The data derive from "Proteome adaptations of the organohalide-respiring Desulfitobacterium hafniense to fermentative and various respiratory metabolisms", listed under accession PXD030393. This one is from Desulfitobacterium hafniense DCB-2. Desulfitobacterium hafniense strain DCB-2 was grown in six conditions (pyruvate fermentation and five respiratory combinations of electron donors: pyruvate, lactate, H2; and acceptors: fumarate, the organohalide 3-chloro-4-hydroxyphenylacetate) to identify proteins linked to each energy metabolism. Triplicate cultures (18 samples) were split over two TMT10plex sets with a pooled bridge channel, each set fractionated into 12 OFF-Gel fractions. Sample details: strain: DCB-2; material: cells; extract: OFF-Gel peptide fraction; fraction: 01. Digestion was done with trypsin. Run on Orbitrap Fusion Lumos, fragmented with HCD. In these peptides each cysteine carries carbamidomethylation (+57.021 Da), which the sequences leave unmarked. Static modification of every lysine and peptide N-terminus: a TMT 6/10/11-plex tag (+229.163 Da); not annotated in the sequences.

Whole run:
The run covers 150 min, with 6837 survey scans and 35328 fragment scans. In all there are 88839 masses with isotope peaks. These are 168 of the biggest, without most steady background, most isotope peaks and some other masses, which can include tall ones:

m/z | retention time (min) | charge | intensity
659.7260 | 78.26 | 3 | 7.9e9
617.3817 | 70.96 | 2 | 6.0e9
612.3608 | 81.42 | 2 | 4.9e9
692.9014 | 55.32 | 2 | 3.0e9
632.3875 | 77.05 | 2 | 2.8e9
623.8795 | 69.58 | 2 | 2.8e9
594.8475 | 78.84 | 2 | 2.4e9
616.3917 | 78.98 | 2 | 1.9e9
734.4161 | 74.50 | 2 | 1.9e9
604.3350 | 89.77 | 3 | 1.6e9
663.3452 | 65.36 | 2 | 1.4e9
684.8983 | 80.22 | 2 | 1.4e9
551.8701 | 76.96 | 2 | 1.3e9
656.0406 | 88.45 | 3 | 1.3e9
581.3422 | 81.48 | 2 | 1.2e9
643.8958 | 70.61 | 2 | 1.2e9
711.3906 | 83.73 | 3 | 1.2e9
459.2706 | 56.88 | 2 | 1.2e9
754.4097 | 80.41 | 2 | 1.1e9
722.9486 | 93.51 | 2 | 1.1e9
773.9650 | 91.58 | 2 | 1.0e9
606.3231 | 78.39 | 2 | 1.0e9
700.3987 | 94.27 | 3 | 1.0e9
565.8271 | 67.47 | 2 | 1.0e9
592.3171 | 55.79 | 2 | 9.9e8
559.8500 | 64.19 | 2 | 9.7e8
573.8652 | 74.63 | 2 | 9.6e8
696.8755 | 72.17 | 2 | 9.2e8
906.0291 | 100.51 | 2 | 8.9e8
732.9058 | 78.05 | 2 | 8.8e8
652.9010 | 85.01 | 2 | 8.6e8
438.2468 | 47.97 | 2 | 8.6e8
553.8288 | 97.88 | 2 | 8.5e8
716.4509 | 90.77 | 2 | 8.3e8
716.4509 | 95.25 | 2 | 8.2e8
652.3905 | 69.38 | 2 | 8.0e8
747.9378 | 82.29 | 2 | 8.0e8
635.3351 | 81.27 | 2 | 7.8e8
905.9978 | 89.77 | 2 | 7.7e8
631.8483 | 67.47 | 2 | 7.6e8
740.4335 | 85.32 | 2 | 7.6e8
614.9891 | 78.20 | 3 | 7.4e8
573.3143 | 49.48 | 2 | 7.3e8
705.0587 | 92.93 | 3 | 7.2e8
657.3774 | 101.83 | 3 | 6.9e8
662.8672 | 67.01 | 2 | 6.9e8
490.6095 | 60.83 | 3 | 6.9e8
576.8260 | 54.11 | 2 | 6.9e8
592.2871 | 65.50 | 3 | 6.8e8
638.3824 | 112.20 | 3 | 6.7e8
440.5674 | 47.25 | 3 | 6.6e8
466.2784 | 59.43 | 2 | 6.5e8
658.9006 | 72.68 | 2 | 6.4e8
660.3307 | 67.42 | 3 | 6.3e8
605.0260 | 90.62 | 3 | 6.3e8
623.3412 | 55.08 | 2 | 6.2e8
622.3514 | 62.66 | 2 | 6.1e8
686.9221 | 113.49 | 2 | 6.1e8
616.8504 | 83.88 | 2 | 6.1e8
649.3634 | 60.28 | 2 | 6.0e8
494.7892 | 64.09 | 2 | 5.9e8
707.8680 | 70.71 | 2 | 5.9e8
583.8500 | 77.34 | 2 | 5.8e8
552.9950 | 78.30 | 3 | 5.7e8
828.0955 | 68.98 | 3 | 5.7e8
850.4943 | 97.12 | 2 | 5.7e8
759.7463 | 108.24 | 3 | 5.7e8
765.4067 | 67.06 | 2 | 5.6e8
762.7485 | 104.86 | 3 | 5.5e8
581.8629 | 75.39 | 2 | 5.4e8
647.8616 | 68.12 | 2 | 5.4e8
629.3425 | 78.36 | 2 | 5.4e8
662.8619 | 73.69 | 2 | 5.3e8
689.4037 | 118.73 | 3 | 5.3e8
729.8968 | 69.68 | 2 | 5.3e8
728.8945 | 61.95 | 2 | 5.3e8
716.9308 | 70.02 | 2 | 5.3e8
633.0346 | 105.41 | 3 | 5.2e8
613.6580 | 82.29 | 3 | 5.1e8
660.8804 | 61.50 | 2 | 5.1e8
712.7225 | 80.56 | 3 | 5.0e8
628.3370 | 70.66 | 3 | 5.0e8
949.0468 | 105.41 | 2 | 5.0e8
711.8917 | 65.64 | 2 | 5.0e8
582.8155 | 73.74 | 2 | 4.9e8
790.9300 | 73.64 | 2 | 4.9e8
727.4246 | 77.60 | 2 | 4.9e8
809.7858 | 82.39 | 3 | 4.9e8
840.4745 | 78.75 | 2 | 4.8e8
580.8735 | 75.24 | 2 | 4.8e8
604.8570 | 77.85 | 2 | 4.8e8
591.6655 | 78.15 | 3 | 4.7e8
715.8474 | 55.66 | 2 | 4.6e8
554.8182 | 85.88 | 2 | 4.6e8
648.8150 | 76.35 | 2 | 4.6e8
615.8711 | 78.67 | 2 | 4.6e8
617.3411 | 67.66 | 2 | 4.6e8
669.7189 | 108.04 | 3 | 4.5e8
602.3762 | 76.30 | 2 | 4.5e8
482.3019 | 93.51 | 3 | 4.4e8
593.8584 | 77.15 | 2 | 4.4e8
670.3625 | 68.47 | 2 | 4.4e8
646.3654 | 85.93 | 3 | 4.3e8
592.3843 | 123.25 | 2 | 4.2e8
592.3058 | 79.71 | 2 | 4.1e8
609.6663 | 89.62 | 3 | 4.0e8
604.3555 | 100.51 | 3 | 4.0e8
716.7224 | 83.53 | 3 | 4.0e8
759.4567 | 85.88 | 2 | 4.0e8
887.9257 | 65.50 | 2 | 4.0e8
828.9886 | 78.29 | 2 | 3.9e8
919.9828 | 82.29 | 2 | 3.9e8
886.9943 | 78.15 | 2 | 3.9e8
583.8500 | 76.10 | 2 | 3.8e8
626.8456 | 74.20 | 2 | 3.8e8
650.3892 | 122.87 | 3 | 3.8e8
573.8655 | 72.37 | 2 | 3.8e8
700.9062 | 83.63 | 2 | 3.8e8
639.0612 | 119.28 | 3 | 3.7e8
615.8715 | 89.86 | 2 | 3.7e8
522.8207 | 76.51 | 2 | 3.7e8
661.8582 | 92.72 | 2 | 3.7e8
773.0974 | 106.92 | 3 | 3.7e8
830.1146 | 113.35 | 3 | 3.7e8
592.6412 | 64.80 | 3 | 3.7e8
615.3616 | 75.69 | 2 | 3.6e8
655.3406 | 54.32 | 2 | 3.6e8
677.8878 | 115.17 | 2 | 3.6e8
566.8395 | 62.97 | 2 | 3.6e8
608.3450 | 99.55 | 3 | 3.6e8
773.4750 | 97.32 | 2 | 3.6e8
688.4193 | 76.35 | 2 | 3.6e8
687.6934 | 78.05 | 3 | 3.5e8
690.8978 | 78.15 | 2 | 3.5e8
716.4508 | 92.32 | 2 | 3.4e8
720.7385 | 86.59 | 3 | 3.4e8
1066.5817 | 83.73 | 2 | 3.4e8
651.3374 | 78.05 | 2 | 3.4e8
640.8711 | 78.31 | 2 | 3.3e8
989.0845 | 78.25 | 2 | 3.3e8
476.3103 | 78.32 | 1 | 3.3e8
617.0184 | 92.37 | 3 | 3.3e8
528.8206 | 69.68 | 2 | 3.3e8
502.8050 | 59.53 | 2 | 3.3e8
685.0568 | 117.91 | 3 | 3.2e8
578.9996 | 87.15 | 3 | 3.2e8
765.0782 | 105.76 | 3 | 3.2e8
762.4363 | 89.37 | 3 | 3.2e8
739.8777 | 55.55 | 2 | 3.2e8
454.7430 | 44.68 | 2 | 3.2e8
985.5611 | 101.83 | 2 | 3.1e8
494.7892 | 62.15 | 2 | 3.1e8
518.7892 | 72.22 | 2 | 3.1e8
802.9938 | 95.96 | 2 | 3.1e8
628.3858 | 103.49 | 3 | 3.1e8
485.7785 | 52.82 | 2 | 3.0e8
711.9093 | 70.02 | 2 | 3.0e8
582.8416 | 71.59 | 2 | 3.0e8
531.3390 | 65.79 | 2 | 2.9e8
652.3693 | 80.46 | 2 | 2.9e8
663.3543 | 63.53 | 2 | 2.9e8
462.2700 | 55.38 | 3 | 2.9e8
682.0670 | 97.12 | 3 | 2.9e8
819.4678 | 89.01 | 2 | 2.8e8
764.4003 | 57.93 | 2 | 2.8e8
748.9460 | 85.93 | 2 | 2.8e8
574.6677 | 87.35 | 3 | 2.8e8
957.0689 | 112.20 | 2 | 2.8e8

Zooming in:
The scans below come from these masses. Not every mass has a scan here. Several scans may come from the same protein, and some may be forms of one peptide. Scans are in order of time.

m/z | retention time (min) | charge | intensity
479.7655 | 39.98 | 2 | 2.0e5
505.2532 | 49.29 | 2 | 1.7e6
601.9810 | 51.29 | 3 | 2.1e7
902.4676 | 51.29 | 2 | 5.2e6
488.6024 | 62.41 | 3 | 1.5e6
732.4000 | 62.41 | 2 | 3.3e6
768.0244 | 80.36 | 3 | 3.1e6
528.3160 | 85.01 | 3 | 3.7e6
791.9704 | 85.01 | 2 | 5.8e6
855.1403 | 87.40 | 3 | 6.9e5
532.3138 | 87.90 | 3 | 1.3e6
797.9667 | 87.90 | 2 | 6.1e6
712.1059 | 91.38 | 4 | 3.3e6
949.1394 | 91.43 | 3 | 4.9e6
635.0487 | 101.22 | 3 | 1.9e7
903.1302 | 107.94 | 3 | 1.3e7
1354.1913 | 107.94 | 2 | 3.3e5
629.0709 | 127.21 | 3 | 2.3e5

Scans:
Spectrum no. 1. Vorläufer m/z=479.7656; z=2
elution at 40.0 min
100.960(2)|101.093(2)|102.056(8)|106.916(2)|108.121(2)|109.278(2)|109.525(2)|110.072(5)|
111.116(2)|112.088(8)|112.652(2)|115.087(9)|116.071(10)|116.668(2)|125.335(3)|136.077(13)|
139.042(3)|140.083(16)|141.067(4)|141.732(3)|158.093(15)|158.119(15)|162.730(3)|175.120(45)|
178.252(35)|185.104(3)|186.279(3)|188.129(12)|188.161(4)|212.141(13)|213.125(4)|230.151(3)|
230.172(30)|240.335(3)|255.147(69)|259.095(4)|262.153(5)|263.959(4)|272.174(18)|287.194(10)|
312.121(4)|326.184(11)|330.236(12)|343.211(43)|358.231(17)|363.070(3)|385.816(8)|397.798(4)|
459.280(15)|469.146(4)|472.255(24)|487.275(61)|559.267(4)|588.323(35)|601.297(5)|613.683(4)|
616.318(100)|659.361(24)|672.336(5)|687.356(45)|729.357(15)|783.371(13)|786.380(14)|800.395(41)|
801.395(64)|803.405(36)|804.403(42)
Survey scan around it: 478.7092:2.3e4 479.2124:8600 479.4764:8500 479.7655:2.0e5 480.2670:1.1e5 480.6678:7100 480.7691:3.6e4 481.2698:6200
Annotation: 102.056 is E immonium; 112.088 is R-NH3 immonium; 158.093 is y1-NH3; 175.120 is y1; 230.172 is cleaved tag; 255.147 is y2-NH3; 259.095 is EE internal; 272.174 is y2; 287.194 is b1; 326.184 is y3-NH3; 330.236 is a2; 343.211 is y3; 358.231 is b2; 459.280 is a3; 472.255 is y4; 487.275 is b3; 588.323 is a4; 601.297 is y5; 616.318 is b4; 659.361 is a5; 672.336 is y6; 687.356 is b5
Candidate: GAEEAPR
Confidence: very strong, 99%

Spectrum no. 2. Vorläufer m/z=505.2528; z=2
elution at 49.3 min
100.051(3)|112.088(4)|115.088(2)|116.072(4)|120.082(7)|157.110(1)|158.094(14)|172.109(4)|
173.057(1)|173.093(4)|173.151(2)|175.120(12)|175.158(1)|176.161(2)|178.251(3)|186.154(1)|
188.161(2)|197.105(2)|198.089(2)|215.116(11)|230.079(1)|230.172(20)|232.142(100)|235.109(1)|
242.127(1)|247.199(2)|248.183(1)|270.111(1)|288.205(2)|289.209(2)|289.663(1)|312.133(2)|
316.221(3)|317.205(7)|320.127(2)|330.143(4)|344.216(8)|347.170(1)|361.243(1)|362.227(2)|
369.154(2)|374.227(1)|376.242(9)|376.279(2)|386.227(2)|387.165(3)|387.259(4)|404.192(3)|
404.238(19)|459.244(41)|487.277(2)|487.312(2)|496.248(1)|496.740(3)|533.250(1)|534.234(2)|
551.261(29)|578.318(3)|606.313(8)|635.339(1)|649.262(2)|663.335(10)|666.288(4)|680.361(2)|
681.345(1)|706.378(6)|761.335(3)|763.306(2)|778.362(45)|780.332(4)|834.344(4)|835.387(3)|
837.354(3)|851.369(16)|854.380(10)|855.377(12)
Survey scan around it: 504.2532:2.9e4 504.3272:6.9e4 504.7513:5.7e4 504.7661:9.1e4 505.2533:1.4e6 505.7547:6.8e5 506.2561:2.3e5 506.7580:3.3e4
Annotation: 112.088 is R-NH3 immonium; 120.082 is F immonium; 157.110 is y1-H2O; 158.094 is y1-NH3; 173.057 is GD internal; 175.120 is y1; 215.116 is y2-NH3; 230.079 is GDG internal; 230.172 is cleaved tag; 232.142 is y2; 316.221 is a1; 320.127 is DFG internal; 330.143 is y3-NH3; 344.216 is b1; 347.170 is y3; 387.165 is y4-NH3; 404.192 is y4; 459.244 is b2; 496.248 is precursor-H2O++; 496.740 is precursor-NH3++; 533.250 is y5-H2O; 534.234 is y5-NH3; 551.261 is y5; 578.318 is a3; 606.313 is b3; 635.339 is a4; 649.262 is y6-NH3; 663.335 is b4; 666.288 is y6; 761.335 is b5-NH3; 778.362 is b5; 835.387 is b6
Candidate: NDFGDGR
Confidence: very strong, 99%

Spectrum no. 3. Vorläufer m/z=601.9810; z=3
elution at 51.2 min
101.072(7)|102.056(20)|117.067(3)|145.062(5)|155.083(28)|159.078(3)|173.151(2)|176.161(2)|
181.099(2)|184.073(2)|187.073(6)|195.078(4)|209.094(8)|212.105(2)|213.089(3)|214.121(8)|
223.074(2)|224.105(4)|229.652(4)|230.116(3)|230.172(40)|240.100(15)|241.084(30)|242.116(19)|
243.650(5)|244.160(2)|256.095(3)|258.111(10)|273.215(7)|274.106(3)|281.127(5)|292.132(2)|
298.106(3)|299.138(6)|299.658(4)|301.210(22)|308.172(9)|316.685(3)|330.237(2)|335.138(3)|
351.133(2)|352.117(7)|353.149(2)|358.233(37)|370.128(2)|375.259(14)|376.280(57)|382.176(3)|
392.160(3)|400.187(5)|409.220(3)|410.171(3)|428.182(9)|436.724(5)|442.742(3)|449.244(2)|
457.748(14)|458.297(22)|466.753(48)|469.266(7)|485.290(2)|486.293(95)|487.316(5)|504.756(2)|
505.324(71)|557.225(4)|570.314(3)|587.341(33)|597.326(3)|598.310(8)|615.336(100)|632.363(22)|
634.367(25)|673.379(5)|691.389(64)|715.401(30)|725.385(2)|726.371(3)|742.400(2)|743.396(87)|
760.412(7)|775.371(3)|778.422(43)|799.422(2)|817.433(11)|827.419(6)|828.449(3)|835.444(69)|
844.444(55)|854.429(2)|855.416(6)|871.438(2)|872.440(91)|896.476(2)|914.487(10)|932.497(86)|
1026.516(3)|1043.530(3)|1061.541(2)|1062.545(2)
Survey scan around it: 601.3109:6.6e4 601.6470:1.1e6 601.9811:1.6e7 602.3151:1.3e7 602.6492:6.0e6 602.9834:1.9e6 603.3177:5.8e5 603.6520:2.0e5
Annotation: 101.072 is Q immonium; 102.056 is E immonium; 117.067 is GS-CO internal; 145.062 is GS internal; 155.083 is PG internal; 159.078 is GE-CO internal; 187.073 is GE internal; 224.105 is PGS-H2O internal; 230.116 is QE-CO internal; 230.172 is cleaved tag; 240.100 is QE-H2O internal; 242.116 is PGS internal; 244.160 is y2-H2O++; 256.095 is SGE-H2O internal; 258.111 is QE internal; 273.215 is a1; 274.106 is SGE internal; 299.138 is PGSG internal; 301.210 is b1; 330.237 is a2; 358.233 is b2; 376.280 is y1; 409.220 is y6-H2O++; 428.182 is PGSGE internal; 457.748 is y7-H2O++; 458.297 is a3; 466.753 is y7++; 469.266 is b3-NH3; 486.293 is b3; 487.316 is y2-H2O; 505.324 is y2; 557.225 is PGSGEE internal; 587.341 is a4; 597.326 is b4-H2O; 598.310 is b4-NH3; 615.336 is b4; 634.367 is y3; 673.379 is y4-H2O; 691.389 is y4; 715.401 is a5; 725.385 is b5-H2O; 726.371 is b5-NH3; 743.396 is b5; 760.412 is y5-H2O; 778.422 is y5; 817.433 is y6-H2O; 835.444 is y6; 844.444 is a6; 854.429 is b6-H2O; 855.416 is b6-NH3; 872.440 is b6; 914.487 is y7-H2O; 932.497 is y7; 1026.516 is b8; 1043.530 is y8-H2O; 1061.541 is y8; 1062.545 is y8 isotope
Candidate: AGQEQEPGSGEEK
Confidence: very strong, 99%

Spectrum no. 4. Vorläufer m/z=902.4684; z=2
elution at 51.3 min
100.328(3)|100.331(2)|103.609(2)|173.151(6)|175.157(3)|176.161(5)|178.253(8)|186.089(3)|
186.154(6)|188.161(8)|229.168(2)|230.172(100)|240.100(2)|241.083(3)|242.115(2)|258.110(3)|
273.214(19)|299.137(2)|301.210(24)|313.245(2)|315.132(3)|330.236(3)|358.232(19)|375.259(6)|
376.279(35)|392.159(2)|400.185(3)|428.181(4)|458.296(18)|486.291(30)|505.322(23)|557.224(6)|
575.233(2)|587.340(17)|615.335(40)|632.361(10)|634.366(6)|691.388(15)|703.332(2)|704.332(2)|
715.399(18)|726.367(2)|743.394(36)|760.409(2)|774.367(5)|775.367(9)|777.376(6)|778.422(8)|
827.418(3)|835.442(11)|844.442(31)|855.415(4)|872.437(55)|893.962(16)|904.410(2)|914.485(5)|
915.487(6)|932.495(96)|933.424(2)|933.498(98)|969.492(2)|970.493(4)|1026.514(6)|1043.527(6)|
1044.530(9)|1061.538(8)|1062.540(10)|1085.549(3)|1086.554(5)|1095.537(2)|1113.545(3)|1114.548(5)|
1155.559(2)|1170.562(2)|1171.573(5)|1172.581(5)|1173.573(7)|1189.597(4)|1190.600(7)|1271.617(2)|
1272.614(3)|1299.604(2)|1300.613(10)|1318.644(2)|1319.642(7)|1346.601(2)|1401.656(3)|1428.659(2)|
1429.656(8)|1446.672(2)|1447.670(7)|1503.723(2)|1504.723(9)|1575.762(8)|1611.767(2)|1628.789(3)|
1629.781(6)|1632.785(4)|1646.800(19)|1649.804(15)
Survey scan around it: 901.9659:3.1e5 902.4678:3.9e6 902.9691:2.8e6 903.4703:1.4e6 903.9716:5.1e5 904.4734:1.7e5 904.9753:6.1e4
Same neutral mass as scan 3, in a different charge state and at about the same time. The peaks in common include scan 3's y1, y2, y3, y4, y5, y6, y7 and y8.
Annotation: 186.089 is GQ internal; 230.172 is cleaved tag; 240.100 is QE-H2O internal; 242.115 is PGS internal; 258.110 is QE internal; 273.214 is a1; 299.137 is PGSG internal; 301.210 is b1; 315.132 is GQE internal; 330.236 is a2; 358.232 is b2; 376.279 is y1; 428.181 is PGSGE internal; 458.296 is a3; 486.291 is b3; 505.322 is y2; 557.224 is PGSGEE internal; 587.340 is a4; 615.335 is b4; 634.366 is y3; 691.388 is y4; 715.399 is a5; 726.367 is b5-NH3; 743.394 is b5; 760.409 is y5-H2O; 778.422 is y5; 835.442 is y6; 844.442 is a6; 855.415 is b6-NH3; 872.437 is b6; 893.962 is precursor-NH3++; 914.485 is y7-H2O; 932.495 is y7; 933.498 is y7 isotope; 969.492 is b7; 1026.514 is b8; 1043.527 is y8-H2O; 1061.538 is y8; 1062.540 is y8 isotope; 1085.549 is a9; 1095.537 is b9-H2O; 1113.545 is b9; 1170.562 is b10; 1172.581 is y9-NH3; 1189.597 is y9; 1271.617 is a11; 1272.614 is a11 isotope; 1299.604 is b11; 1318.644 is y10; 1428.659 is b12; 1503.723 is y12
Candidate: AGQEQEPGSGEEK
Confidence: very strong, 99%

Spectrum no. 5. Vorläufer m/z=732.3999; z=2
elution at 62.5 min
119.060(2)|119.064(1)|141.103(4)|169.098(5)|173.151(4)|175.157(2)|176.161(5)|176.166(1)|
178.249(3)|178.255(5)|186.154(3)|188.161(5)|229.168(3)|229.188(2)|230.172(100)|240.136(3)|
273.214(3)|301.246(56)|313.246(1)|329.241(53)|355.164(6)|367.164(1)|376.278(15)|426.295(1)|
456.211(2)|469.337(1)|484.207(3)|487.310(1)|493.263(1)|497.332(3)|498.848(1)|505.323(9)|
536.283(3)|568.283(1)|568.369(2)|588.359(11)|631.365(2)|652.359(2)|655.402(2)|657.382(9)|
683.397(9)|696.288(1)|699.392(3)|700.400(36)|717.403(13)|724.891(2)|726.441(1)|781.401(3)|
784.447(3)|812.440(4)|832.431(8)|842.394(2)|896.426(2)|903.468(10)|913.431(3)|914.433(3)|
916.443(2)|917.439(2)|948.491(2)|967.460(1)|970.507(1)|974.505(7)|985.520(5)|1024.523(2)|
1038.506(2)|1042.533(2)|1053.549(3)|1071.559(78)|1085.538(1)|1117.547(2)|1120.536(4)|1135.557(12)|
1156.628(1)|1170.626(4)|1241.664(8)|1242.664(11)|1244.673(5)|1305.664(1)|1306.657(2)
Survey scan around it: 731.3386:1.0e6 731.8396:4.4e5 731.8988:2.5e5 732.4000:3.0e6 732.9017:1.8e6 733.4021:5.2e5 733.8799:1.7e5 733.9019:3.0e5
Annotation: 230.172 is cleaved tag; 240.136 is PAA internal; 301.246 is a1; 329.241 is b1; 355.164 is PAAD internal; 376.278 is y1; 426.295 is b2; 469.337 is a3; 484.207 is PAADE internal; 487.310 is y2-H2O; 497.332 is b3; 505.323 is y2; 536.283 is y8-CH4SO++; 568.283 is y8++; 568.369 is b4; 588.359 is y3-CH4SO; 652.359 is y3; 655.402 is a5; 683.397 is b5; 700.400 is precursor-CH4SO++; 717.403 is y4-CH4SO; 781.401 is y4; 784.447 is a6; 812.440 is b6; 832.431 is y5-CH4SO; 896.426 is y5; 903.468 is y6-CH4SO; 967.460 is y6; 974.505 is y7-CH4SO; 1024.523 is b8-CH4SO; 1038.506 is y7; 1071.559 is y8-CH4SO; 1117.547 is y8-H2O; 1135.557 is y8
Candidate: VPAADEM(ox)EK
Confidence: very strong, 99%

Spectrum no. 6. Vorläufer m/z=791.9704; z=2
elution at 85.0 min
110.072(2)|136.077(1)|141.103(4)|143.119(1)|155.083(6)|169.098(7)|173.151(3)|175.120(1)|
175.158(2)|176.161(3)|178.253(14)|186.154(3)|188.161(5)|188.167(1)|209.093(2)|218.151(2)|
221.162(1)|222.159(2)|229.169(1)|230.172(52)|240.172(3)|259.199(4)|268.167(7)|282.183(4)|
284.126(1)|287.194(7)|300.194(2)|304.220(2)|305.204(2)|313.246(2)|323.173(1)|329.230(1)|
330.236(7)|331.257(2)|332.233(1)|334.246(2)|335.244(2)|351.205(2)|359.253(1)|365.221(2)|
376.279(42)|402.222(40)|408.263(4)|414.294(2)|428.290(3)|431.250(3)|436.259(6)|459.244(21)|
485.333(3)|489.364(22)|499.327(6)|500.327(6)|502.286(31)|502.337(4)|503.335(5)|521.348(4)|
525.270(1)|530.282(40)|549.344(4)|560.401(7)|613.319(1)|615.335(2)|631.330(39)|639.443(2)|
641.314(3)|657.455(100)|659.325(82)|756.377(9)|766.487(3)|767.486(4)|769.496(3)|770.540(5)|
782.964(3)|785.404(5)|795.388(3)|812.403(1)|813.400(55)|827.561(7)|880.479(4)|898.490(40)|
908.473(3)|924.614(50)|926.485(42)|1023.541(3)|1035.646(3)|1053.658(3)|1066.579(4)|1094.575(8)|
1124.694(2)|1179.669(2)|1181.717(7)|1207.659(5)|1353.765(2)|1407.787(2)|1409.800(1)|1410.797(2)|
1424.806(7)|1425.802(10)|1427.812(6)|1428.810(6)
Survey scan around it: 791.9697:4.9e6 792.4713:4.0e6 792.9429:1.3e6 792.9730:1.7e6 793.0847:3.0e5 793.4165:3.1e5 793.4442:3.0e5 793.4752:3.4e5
Annotation: 141.103 is PA-CO internal; 155.083 is PG internal; 169.098 is PA internal; 230.172 is cleaved tag; 259.199 is a1; 268.167 is PGL internal; 282.183 is LPA internal; 284.126 is EPG internal; 287.194 is b1; 359.253 is y1-NH3; 365.221 is PGLP internal; 376.279 is y1; 402.222 is b2; 431.250 is a3; 436.259 is PGLPA internal; 459.244 is b3; 489.364 is y2; 502.286 is a4; 530.282 is b4; 549.344 is PGLPAL internal; 560.401 is y3; 631.330 is a5; 639.443 is y4-H2O; 641.314 is b5-H2O; 657.455 is y4; 659.325 is b5; 756.377 is b6; 770.540 is y5; 782.964 is precursor-H2O++; 785.404 is a7; 795.388 is b7-H2O; 813.400 is b7; 827.561 is y6; 898.490 is a8; 908.473 is b8-H2O; 924.614 is y7; 926.485 is b8; 1023.541 is b9; 1035.646 is y8-H2O; 1053.658 is y8; 1066.579 is a10; 1094.575 is b10; 1124.694 is y9; 1179.669 is a11; 1181.717 is y10; 1207.659 is b11
Candidate: GDGAEPGLPALK
Confidence: very strong, 99%

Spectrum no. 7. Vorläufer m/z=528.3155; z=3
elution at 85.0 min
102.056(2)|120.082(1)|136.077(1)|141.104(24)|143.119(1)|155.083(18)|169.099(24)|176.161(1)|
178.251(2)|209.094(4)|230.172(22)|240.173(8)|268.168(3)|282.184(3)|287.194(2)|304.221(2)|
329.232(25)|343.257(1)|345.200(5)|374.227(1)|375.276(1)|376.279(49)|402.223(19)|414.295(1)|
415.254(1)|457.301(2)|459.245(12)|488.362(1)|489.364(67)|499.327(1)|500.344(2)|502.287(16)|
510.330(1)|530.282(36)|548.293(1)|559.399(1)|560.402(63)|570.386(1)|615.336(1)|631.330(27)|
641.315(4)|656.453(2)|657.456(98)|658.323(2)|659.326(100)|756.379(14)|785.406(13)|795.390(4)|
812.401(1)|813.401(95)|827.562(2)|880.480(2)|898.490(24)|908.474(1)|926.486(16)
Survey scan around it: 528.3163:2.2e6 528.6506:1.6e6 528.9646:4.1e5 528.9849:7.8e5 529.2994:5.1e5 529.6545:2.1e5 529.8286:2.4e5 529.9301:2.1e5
Same neutral mass as scan 6, at another charge and at about the same time. The peaks in common include scan 6's b6, b7, b8, y1, y2, y3, y4 and y6.
Annotation: 102.056 is E immonium; 141.104 is PA-CO internal; 155.083 is PG internal; 169.099 is PA internal; 230.172 is cleaved tag; 268.168 is PGL internal; 282.184 is LPA internal; 287.194 is b1; 329.232 is y4++; 374.227 is a2; 376.279 is y1; 402.223 is b2; 459.245 is b3; 489.364 is y2; 502.287 is a4; 530.282 is b4; 560.402 is y3; 631.330 is a5; 641.315 is b5-H2O; 657.456 is y4; 659.326 is b5; 756.379 is b6; 785.406 is a7; 795.390 is b7-H2O; 813.401 is b7; 827.562 is y6; 898.490 is a8; 908.474 is b8-H2O; 926.486 is b8
Candidate: GDGAEPGLPALK
Confidence: very strong, 99%

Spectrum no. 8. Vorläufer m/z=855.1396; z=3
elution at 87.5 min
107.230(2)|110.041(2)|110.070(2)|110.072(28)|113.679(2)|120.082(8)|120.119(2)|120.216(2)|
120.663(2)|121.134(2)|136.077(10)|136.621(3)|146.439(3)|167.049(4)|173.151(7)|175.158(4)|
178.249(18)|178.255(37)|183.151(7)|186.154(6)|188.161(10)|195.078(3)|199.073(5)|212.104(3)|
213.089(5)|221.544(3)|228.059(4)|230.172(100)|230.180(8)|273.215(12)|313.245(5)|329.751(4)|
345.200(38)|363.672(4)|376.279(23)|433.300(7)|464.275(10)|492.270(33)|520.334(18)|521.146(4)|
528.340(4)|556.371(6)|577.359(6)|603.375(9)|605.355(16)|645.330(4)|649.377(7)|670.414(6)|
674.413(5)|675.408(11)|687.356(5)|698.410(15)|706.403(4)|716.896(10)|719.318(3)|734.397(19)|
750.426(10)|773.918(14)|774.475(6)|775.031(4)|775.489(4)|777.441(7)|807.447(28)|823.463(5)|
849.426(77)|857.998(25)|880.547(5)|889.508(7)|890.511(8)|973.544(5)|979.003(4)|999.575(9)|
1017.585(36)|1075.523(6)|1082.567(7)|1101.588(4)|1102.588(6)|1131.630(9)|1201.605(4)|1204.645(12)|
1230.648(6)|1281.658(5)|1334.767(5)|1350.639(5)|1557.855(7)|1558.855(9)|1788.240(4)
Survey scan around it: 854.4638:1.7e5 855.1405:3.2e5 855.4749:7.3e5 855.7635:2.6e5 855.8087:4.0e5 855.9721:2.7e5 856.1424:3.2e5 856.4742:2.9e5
Annotation: 120.082 is F immonium; 212.104 is NP internal; 213.089 is DP internal; 230.172 is cleaved tag; 345.200 is b1; 376.279 is y1; 433.300 is y2; 464.275 is a2; 492.270 is b2; 520.334 is y3; 577.359 is a3; 605.355 is b3; 649.377 is y4; 698.410 is PEKN internal; 706.403 is a4; 716.896 is b8++; 734.397 is b4; 750.426 is y5; 773.918 is b9++; 807.447 is y6; 849.426 is b5; 857.998 is y12++; 999.575 is y8-H2O; 1017.585 is y8; 1075.523 is b7; 1101.588 is y16-NH3++; 1131.630 is y9
Candidate: DFIEDPEKNPLGTESGK
Confidence: very strong, 99%

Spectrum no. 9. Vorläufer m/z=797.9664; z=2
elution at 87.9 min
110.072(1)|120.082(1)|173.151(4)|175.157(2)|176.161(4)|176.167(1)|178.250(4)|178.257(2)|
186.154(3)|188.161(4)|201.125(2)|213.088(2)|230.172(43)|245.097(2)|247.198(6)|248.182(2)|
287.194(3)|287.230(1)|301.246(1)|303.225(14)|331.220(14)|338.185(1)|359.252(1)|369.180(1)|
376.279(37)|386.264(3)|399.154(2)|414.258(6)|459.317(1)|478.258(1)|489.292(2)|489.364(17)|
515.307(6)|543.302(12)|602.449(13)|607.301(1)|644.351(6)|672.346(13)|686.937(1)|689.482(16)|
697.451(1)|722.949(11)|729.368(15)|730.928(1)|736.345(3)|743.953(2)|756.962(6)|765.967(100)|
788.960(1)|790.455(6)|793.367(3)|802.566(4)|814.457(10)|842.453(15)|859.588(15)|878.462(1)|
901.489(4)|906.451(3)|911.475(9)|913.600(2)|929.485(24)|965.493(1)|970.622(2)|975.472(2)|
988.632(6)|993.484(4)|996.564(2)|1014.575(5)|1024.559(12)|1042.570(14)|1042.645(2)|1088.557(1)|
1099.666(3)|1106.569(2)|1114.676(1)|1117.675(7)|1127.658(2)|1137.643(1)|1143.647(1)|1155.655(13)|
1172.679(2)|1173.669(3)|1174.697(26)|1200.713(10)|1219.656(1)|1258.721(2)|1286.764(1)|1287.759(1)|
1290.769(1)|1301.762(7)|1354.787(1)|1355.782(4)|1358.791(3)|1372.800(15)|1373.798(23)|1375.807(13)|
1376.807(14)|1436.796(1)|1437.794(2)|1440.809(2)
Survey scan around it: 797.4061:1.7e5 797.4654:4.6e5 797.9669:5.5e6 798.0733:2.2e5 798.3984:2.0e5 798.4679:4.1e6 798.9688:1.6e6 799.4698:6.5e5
Annotation: 230.172 is cleaved tag; 303.225 is a1; 331.220 is b1; 359.252 is y1-NH3; 376.279 is y1; 414.258 is b2-CH4SO; 478.258 is b2; 489.364 is y2; 543.302 is b3-CH4SO; 602.449 is y3; 607.301 is b3; 672.346 is b4-CH4SO; 689.482 is y4; 729.368 is b5-CH4SO; 736.345 is b4; 765.967 is precursor-CH4SO++; 788.960 is precursor-H2O++; 793.367 is b5; 802.566 is y5; 842.453 is b6-CH4SO; 859.588 is y6; 878.462 is a6; 906.451 is b6; 929.485 is b7-CH4SO; 965.493 is a7; 970.622 is y7-H2O; 975.472 is b7-H2O; 988.632 is y7; 993.484 is b7; 1042.570 is b8-CH4SO; 1088.557 is b8-H2O; 1099.666 is y8-H2O; 1106.569 is b8; 1117.675 is y8; 1155.655 is b9-CH4SO; 1200.713 is y9-CH4SO; 1219.656 is b9
Candidate: TM(ox)EEGLSLIK
Confidence: very strong, 99%

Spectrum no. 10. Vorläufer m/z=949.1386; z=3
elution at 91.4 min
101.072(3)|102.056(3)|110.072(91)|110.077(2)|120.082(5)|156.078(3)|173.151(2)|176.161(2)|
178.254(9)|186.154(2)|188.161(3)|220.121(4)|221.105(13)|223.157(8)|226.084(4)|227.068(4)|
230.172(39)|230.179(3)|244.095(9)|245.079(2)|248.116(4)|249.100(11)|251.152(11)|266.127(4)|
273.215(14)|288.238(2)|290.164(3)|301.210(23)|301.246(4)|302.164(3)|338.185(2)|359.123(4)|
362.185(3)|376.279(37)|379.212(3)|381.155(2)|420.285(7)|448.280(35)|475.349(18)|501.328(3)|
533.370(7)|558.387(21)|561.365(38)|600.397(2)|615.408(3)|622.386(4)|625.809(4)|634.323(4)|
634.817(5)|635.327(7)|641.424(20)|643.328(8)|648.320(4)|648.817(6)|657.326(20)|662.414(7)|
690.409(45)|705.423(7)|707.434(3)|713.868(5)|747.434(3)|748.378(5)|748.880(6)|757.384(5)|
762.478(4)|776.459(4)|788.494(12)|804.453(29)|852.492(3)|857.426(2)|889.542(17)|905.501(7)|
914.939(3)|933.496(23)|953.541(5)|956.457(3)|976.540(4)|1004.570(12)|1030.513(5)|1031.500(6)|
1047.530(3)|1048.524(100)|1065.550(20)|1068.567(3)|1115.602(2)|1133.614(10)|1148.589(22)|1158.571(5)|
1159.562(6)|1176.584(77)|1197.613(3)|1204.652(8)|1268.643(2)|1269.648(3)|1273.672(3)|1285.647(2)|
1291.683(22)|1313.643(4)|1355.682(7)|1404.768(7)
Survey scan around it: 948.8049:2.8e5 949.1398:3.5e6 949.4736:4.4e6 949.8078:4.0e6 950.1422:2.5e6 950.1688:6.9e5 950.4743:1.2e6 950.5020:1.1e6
Annotation: 101.072 is Q immonium; 102.056 is E immonium; 110.072 is H immonium; 120.082 is F immonium; 223.157 is HL-CO internal; 226.084 is EN-H2O internal; 227.068 is ED-H2O internal; 230.172 is cleaved tag; 244.095 is EN internal; 245.079 is ED internal; 251.152 is HL internal; 266.127 is QH internal; 273.215 is a1; 301.210 is b1; 338.185 is HLS internal; 359.123 is NED internal; 376.279 is y1; 379.212 is QHL internal; 381.155 is DQH internal; 420.285 is a2; 448.280 is b2; 475.349 is y2; 533.370 is a3; 558.387 is y3-CH4SO; 561.365 is b3; 622.386 is y3; 648.320 is b9-H2O++; 648.817 is b9-NH3++; 657.326 is b9++; 662.414 is a4; 690.409 is b4; 705.423 is y4-CH4SO; 713.868 is b10++; 748.378 is b11-H2O++; 748.880 is b11-H2O++ isotope; 757.384 is b11++; 776.459 is a5; 804.453 is b5; 852.492 is y5-CH4SO; 857.426 is b13++; 905.501 is a6; 914.939 is b14++; 933.496 is b6; 953.541 is y6-CH4SO; 956.457 is b15-H2O++; 1030.513 is b7-H2O; 1031.500 is b7-NH3; 1048.524 is b7; 1068.567 is y7-CH4SO; 1148.589 is a8; 1158.571 is b8-H2O; 1159.562 is b8-NH3; 1176.584 is b8; 1197.613 is y8-CH4SO; 1268.643 is y9-CH4SO; 1269.648 is y9-CH4SO isotope; 1285.647 is a9; 1313.643 is b9; 1355.682 is y10-CH4SO
Candidate: AFLENEDQHLSAEDTFM(ox)M(ox)VK
Confidence: very strong, 99%

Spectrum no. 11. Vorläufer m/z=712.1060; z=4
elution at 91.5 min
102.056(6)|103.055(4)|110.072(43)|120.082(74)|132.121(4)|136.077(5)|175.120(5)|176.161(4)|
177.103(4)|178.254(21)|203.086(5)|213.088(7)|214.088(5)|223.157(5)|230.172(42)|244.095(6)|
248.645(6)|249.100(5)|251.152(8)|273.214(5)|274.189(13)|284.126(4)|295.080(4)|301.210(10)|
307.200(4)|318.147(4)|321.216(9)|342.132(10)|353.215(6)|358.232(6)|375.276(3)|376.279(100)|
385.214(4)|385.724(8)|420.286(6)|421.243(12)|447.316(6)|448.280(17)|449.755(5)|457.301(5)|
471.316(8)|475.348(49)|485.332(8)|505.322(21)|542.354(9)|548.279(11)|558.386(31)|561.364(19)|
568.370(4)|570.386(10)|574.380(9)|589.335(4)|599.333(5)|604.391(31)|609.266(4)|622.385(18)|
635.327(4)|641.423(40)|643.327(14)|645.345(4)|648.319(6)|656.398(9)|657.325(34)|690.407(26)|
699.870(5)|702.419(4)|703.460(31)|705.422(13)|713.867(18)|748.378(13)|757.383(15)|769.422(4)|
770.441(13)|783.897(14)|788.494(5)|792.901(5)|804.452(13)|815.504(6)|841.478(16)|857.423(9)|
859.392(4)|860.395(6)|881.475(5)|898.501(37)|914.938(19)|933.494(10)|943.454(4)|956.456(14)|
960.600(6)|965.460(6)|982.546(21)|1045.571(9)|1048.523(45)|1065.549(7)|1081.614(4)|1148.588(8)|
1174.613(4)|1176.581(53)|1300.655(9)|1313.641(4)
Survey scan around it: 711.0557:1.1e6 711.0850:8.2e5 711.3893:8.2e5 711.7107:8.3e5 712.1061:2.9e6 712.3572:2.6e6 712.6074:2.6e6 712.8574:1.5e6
Same neutral mass as scan 10, at another charge and at about the same time. The peaks in common include scan 10's b9++, b10++, b11++, b13++, b14++, y1, y2 and y3.
Annotation: 102.056 is E immonium; 110.072 is H immonium; 120.082 is F immonium; 223.157 is HL-CO internal; 230.172 is cleaved tag; 244.095 is EN internal; 251.152 is HL internal; 273.214 is a1; 295.080 is M(ox)M(ox) internal; 301.210 is b1; 353.215 is y4-CH4SO++; 376.279 is y1; 385.214 is y4++; 420.286 is a2; 448.280 is b2; 475.348 is y2; 558.386 is y3-CH4SO; 561.364 is b3; 622.385 is y3; 648.319 is b9-H2O++; 657.325 is b9++; 690.407 is b4; 705.422 is y4-CH4SO; 713.867 is b10++; 748.378 is b11-H2O++; 757.383 is b11++; 769.422 is y4; 783.897 is b12-H2O++; 792.901 is b12++; 804.452 is b5; 857.423 is b13++; 914.938 is b14++; 933.494 is b6; 956.456 is b15-H2O++; 965.460 is b15++; 1048.523 is b7; 1148.588 is a8; 1176.581 is b8; 1313.641 is b9
Candidate: AFLENEDQHLSAEDTFM(ox)M(ox)VK
Confidence: very strong, 99%

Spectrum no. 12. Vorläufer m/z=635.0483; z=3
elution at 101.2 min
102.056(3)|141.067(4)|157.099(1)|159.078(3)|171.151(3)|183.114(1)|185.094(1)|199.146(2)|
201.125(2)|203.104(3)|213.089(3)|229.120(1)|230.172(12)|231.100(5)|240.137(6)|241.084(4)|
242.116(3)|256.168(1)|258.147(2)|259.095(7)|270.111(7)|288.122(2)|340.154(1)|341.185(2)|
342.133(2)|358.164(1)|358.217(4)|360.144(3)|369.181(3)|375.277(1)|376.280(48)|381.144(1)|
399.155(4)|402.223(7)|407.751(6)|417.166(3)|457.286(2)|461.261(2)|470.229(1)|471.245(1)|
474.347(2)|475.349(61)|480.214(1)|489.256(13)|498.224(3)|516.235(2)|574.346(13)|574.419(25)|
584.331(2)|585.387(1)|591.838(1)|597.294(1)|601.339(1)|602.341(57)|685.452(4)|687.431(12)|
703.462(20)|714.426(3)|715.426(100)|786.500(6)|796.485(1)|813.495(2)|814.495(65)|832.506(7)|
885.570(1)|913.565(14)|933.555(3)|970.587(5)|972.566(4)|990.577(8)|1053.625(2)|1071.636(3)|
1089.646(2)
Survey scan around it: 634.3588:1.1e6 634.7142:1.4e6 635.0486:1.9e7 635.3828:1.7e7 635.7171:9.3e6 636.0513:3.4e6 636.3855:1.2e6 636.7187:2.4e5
Annotation: 102.056 is E immonium; 141.067 is GT-H2O internal; 157.099 is VG internal; 159.078 is GT internal; 171.151 is VV-CO internal; 183.114 is SL-H2O internal; 199.146 is VV internal; 201.125 is SL internal; 203.104 is TE-CO internal; 213.089 is TE-H2O internal; 229.120 is EV internal; 230.172 is cleaved tag; 231.100 is TE internal; 240.137 is VGT-H2O internal; 241.084 is EE-H2O internal; 256.168 is VVG internal; 258.147 is VGT internal; 259.095 is EE internal; 270.111 is GTE-H2O internal; 288.122 is GTE internal; 340.154 is EEV-H2O internal; 342.133 is TEE-H2O internal; 358.164 is EEV internal; 360.144 is TEE internal; 376.280 is y1; 402.223 is b2; 407.751 is y5-H2O++; 417.166 is GTEE internal; 461.261 is a3; 471.245 is b3-H2O; 475.349 is y2; 489.256 is b3; 574.346 is a4; 574.419 is y3; 584.331 is b4-H2O; 602.341 is b4; 685.452 is y4-H2O; 687.431 is a5; 703.462 is y4; 715.426 is b5; 786.500 is a6; 796.485 is b6-H2O; 814.495 is b6; 832.506 is y5; 885.570 is a7; 913.565 is b7; 933.555 is y6; 970.587 is b8; 972.566 is y7-H2O; 990.577 is y7; 1053.625 is b9-H2O; 1071.636 is b9; 1089.646 is y8
Candidate: GDSLLVVGTEEVVK
Confidence: very strong, 99%

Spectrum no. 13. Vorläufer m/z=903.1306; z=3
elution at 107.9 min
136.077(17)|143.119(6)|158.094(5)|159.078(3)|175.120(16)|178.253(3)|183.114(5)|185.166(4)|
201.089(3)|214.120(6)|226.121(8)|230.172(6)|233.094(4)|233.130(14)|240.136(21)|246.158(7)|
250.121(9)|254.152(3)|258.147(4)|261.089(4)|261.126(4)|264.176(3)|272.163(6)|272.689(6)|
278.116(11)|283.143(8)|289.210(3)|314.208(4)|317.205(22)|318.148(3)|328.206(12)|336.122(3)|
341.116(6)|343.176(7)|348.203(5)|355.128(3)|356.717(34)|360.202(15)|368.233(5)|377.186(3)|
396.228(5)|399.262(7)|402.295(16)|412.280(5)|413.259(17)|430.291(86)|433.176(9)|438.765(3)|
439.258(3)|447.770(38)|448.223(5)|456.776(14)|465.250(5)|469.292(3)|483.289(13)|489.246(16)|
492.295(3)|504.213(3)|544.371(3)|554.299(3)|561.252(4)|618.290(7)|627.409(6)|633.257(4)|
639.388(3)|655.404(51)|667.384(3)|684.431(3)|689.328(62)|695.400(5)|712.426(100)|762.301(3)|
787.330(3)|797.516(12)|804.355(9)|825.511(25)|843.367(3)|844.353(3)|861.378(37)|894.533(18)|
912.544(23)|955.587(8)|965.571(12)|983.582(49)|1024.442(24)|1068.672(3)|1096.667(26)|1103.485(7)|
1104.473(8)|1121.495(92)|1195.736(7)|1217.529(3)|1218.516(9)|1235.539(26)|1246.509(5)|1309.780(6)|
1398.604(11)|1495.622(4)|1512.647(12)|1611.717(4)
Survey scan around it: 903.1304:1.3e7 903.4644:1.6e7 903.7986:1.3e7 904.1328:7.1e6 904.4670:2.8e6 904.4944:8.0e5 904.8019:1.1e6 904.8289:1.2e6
Annotation: 136.077 is Y immonium; 158.094 is y1-NH3; 159.078 is SA internal; 175.120 is y1; 201.089 is AE internal; 214.120 is VN internal; 226.121 is PQ internal; 230.172 is cleaved tag; 233.130 is PY-CO internal; 240.136 is GIS-H2O internal; 246.158 is y2; 250.121 is NY-CO internal; 254.152 is ISA-H2O internal; 258.147 is GIS internal; 261.126 is PY internal; 272.163 is ISA internal; 278.116 is NY internal; 283.143 is PQG internal; 289.210 is a1; 317.205 is b1; 318.148 is PYG internal; 336.122 is YGD internal; 343.176 is y3-NH3; 360.202 is y3; 377.186 is VNY internal; 396.228 is IPQG internal; 402.295 is a2; 412.280 is b2-H2O; 430.291 is b2; 433.176 is PYGD internal; 489.246 is y4; 504.213 is y9-NH3++; 554.299 is PQGISA internal; 561.252 is y10++; 618.290 is y5; 627.409 is a4; 633.257 is PYGDAE internal; 655.404 is b4; 684.431 is a5; 689.328 is y6; 695.400 is b5-NH3; 712.426 is b5; 787.330 is y7-NH3; 797.516 is a6; 804.355 is y7; 825.511 is b6; 843.367 is y8-H2O; 844.353 is y8-NH3; 861.378 is y8; 894.533 is b7-H2O; 912.544 is b7; 955.587 is a8; 965.571 is b8-H2O; 983.582 is b8; 1024.442 is y9; 1068.672 is a9; 1096.667 is b9; 1103.485 is y10-H2O; 1104.473 is y10-NH3; 1121.495 is y10; 1195.736 is b10; 1217.529 is y11-H2O; 1218.516 is y11-NH3; 1235.539 is y11; 1309.780 is b11; 1398.604 is y12; 1495.622 is y13-NH3; 1512.647 is y13; 1611.717 is y14
Candidate: SIPQGISALVNYNPYGDAEENAR
Confidence: very strong, 99%

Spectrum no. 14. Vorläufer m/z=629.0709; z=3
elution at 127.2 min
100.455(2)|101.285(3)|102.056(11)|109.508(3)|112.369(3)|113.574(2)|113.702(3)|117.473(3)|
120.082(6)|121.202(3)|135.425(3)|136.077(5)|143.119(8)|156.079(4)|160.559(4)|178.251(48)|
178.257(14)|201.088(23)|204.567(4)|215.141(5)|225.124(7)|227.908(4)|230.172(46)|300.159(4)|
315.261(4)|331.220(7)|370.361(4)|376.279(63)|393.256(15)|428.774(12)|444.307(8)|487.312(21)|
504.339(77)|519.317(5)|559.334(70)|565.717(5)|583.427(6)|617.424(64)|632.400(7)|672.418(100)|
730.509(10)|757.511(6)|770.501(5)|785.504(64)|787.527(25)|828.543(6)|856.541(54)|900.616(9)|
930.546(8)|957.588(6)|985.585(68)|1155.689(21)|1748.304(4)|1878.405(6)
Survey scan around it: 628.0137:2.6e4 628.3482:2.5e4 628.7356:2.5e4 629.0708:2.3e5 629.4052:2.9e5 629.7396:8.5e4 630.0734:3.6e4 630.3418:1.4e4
Annotation: 102.056 is E immonium; 201.088 is AE internal; 230.172 is cleaved tag; 300.159 is ELG internal; 331.220 is b1; 376.279 is y1; 444.307 is b2; 487.312 is y2-NH3; 504.339 is y2; 559.334 is b3; 617.424 is y3; 672.418 is b4; 730.509 is y4; 757.511 is a5; 770.501 is y5-NH3; 785.504 is b5; 787.527 is y5; 828.543 is a6; 856.541 is b6; 900.616 is y6; 957.588 is a7; 985.585 is b7; 1155.689 is b9
Candidate: TLDLLAELGILQK
Confidence: very strong, 99%

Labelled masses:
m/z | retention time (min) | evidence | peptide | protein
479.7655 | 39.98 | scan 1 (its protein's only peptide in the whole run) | GAEEAPR | DNA polymerase III subunit delta (B8FUQ1) (rests on one peptide)
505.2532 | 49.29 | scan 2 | NDFGDGR | Ferric uptake regulator, Fur family (B8FYT2)
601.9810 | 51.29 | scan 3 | AGQEQEPGSGEEK | Dak phosphatase (B8FS65)
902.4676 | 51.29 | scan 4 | AGQEQEPGSGEEK | Dak phosphatase (B8FS65)
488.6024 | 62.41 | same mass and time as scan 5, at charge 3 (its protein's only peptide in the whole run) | VPAADEM(ox)EK | GCN5-related N-acetyltransferase (B8FXF7) (rests on one peptide)
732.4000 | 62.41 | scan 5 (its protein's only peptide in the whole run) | VPAADEM(ox)EK | GCN5-related N-acetyltransferase (B8FXF7) (rests on one peptide)
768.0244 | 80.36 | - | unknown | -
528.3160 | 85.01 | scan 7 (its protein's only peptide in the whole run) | GDGAEPGLPALK | fmt (rests on one peptide)
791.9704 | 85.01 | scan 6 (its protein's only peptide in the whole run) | GDGAEPGLPALK | fmt (rests on one peptide)
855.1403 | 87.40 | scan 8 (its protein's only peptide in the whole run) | DFIEDPEKNPLGTESGK | Trimethylamine-N-oxide reductase (Cytochrome c) (B8G217) (rests on one peptide)
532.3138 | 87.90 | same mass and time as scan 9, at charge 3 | TM(ox)EEGLSLIK | Dak phosphatase (B8FS65)
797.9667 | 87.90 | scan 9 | TM(ox)EEGLSLIK | Dak phosphatase (B8FS65)
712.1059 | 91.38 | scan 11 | AFLENEDQHLSAEDTFM(ox)M(ox)VK | Ferric uptake regulator, Fur family (B8FYT2)
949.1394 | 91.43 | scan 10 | AFLENEDQHLSAEDTFM(ox)M(ox)VK | Ferric uptake regulator, Fur family (B8FYT2)
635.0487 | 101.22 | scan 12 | GDSLLVVGTEEVVK | Dak phosphatase (B8FS65)
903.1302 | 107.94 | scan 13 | SIPQGISALVNYNPYGDAEENAR | Dak phosphatase (B8FS65)
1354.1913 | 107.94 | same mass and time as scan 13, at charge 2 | SIPQGISALVNYNPYGDAEENAR | Dak phosphatase (B8FS65)
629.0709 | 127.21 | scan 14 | TLDLLAELGILQK | Ferric uptake regulator, Fur family (B8FYT2)

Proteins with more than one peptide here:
- Scans 2, 10, 11 and 14: 3 peptides of Ferric uptake regulator, Fur family (Dhaf_2982, B8FYT2). These scans cover residues 36-55 and 69-88 of its 154 residues.
- Scans 3, 4, 9, 12 and 13: 4 peptides of Dak phosphatase (Dhaf_3837, B8FS65). These scans cover residues 264-277, 330-342 and 425-457 of its 560 residues.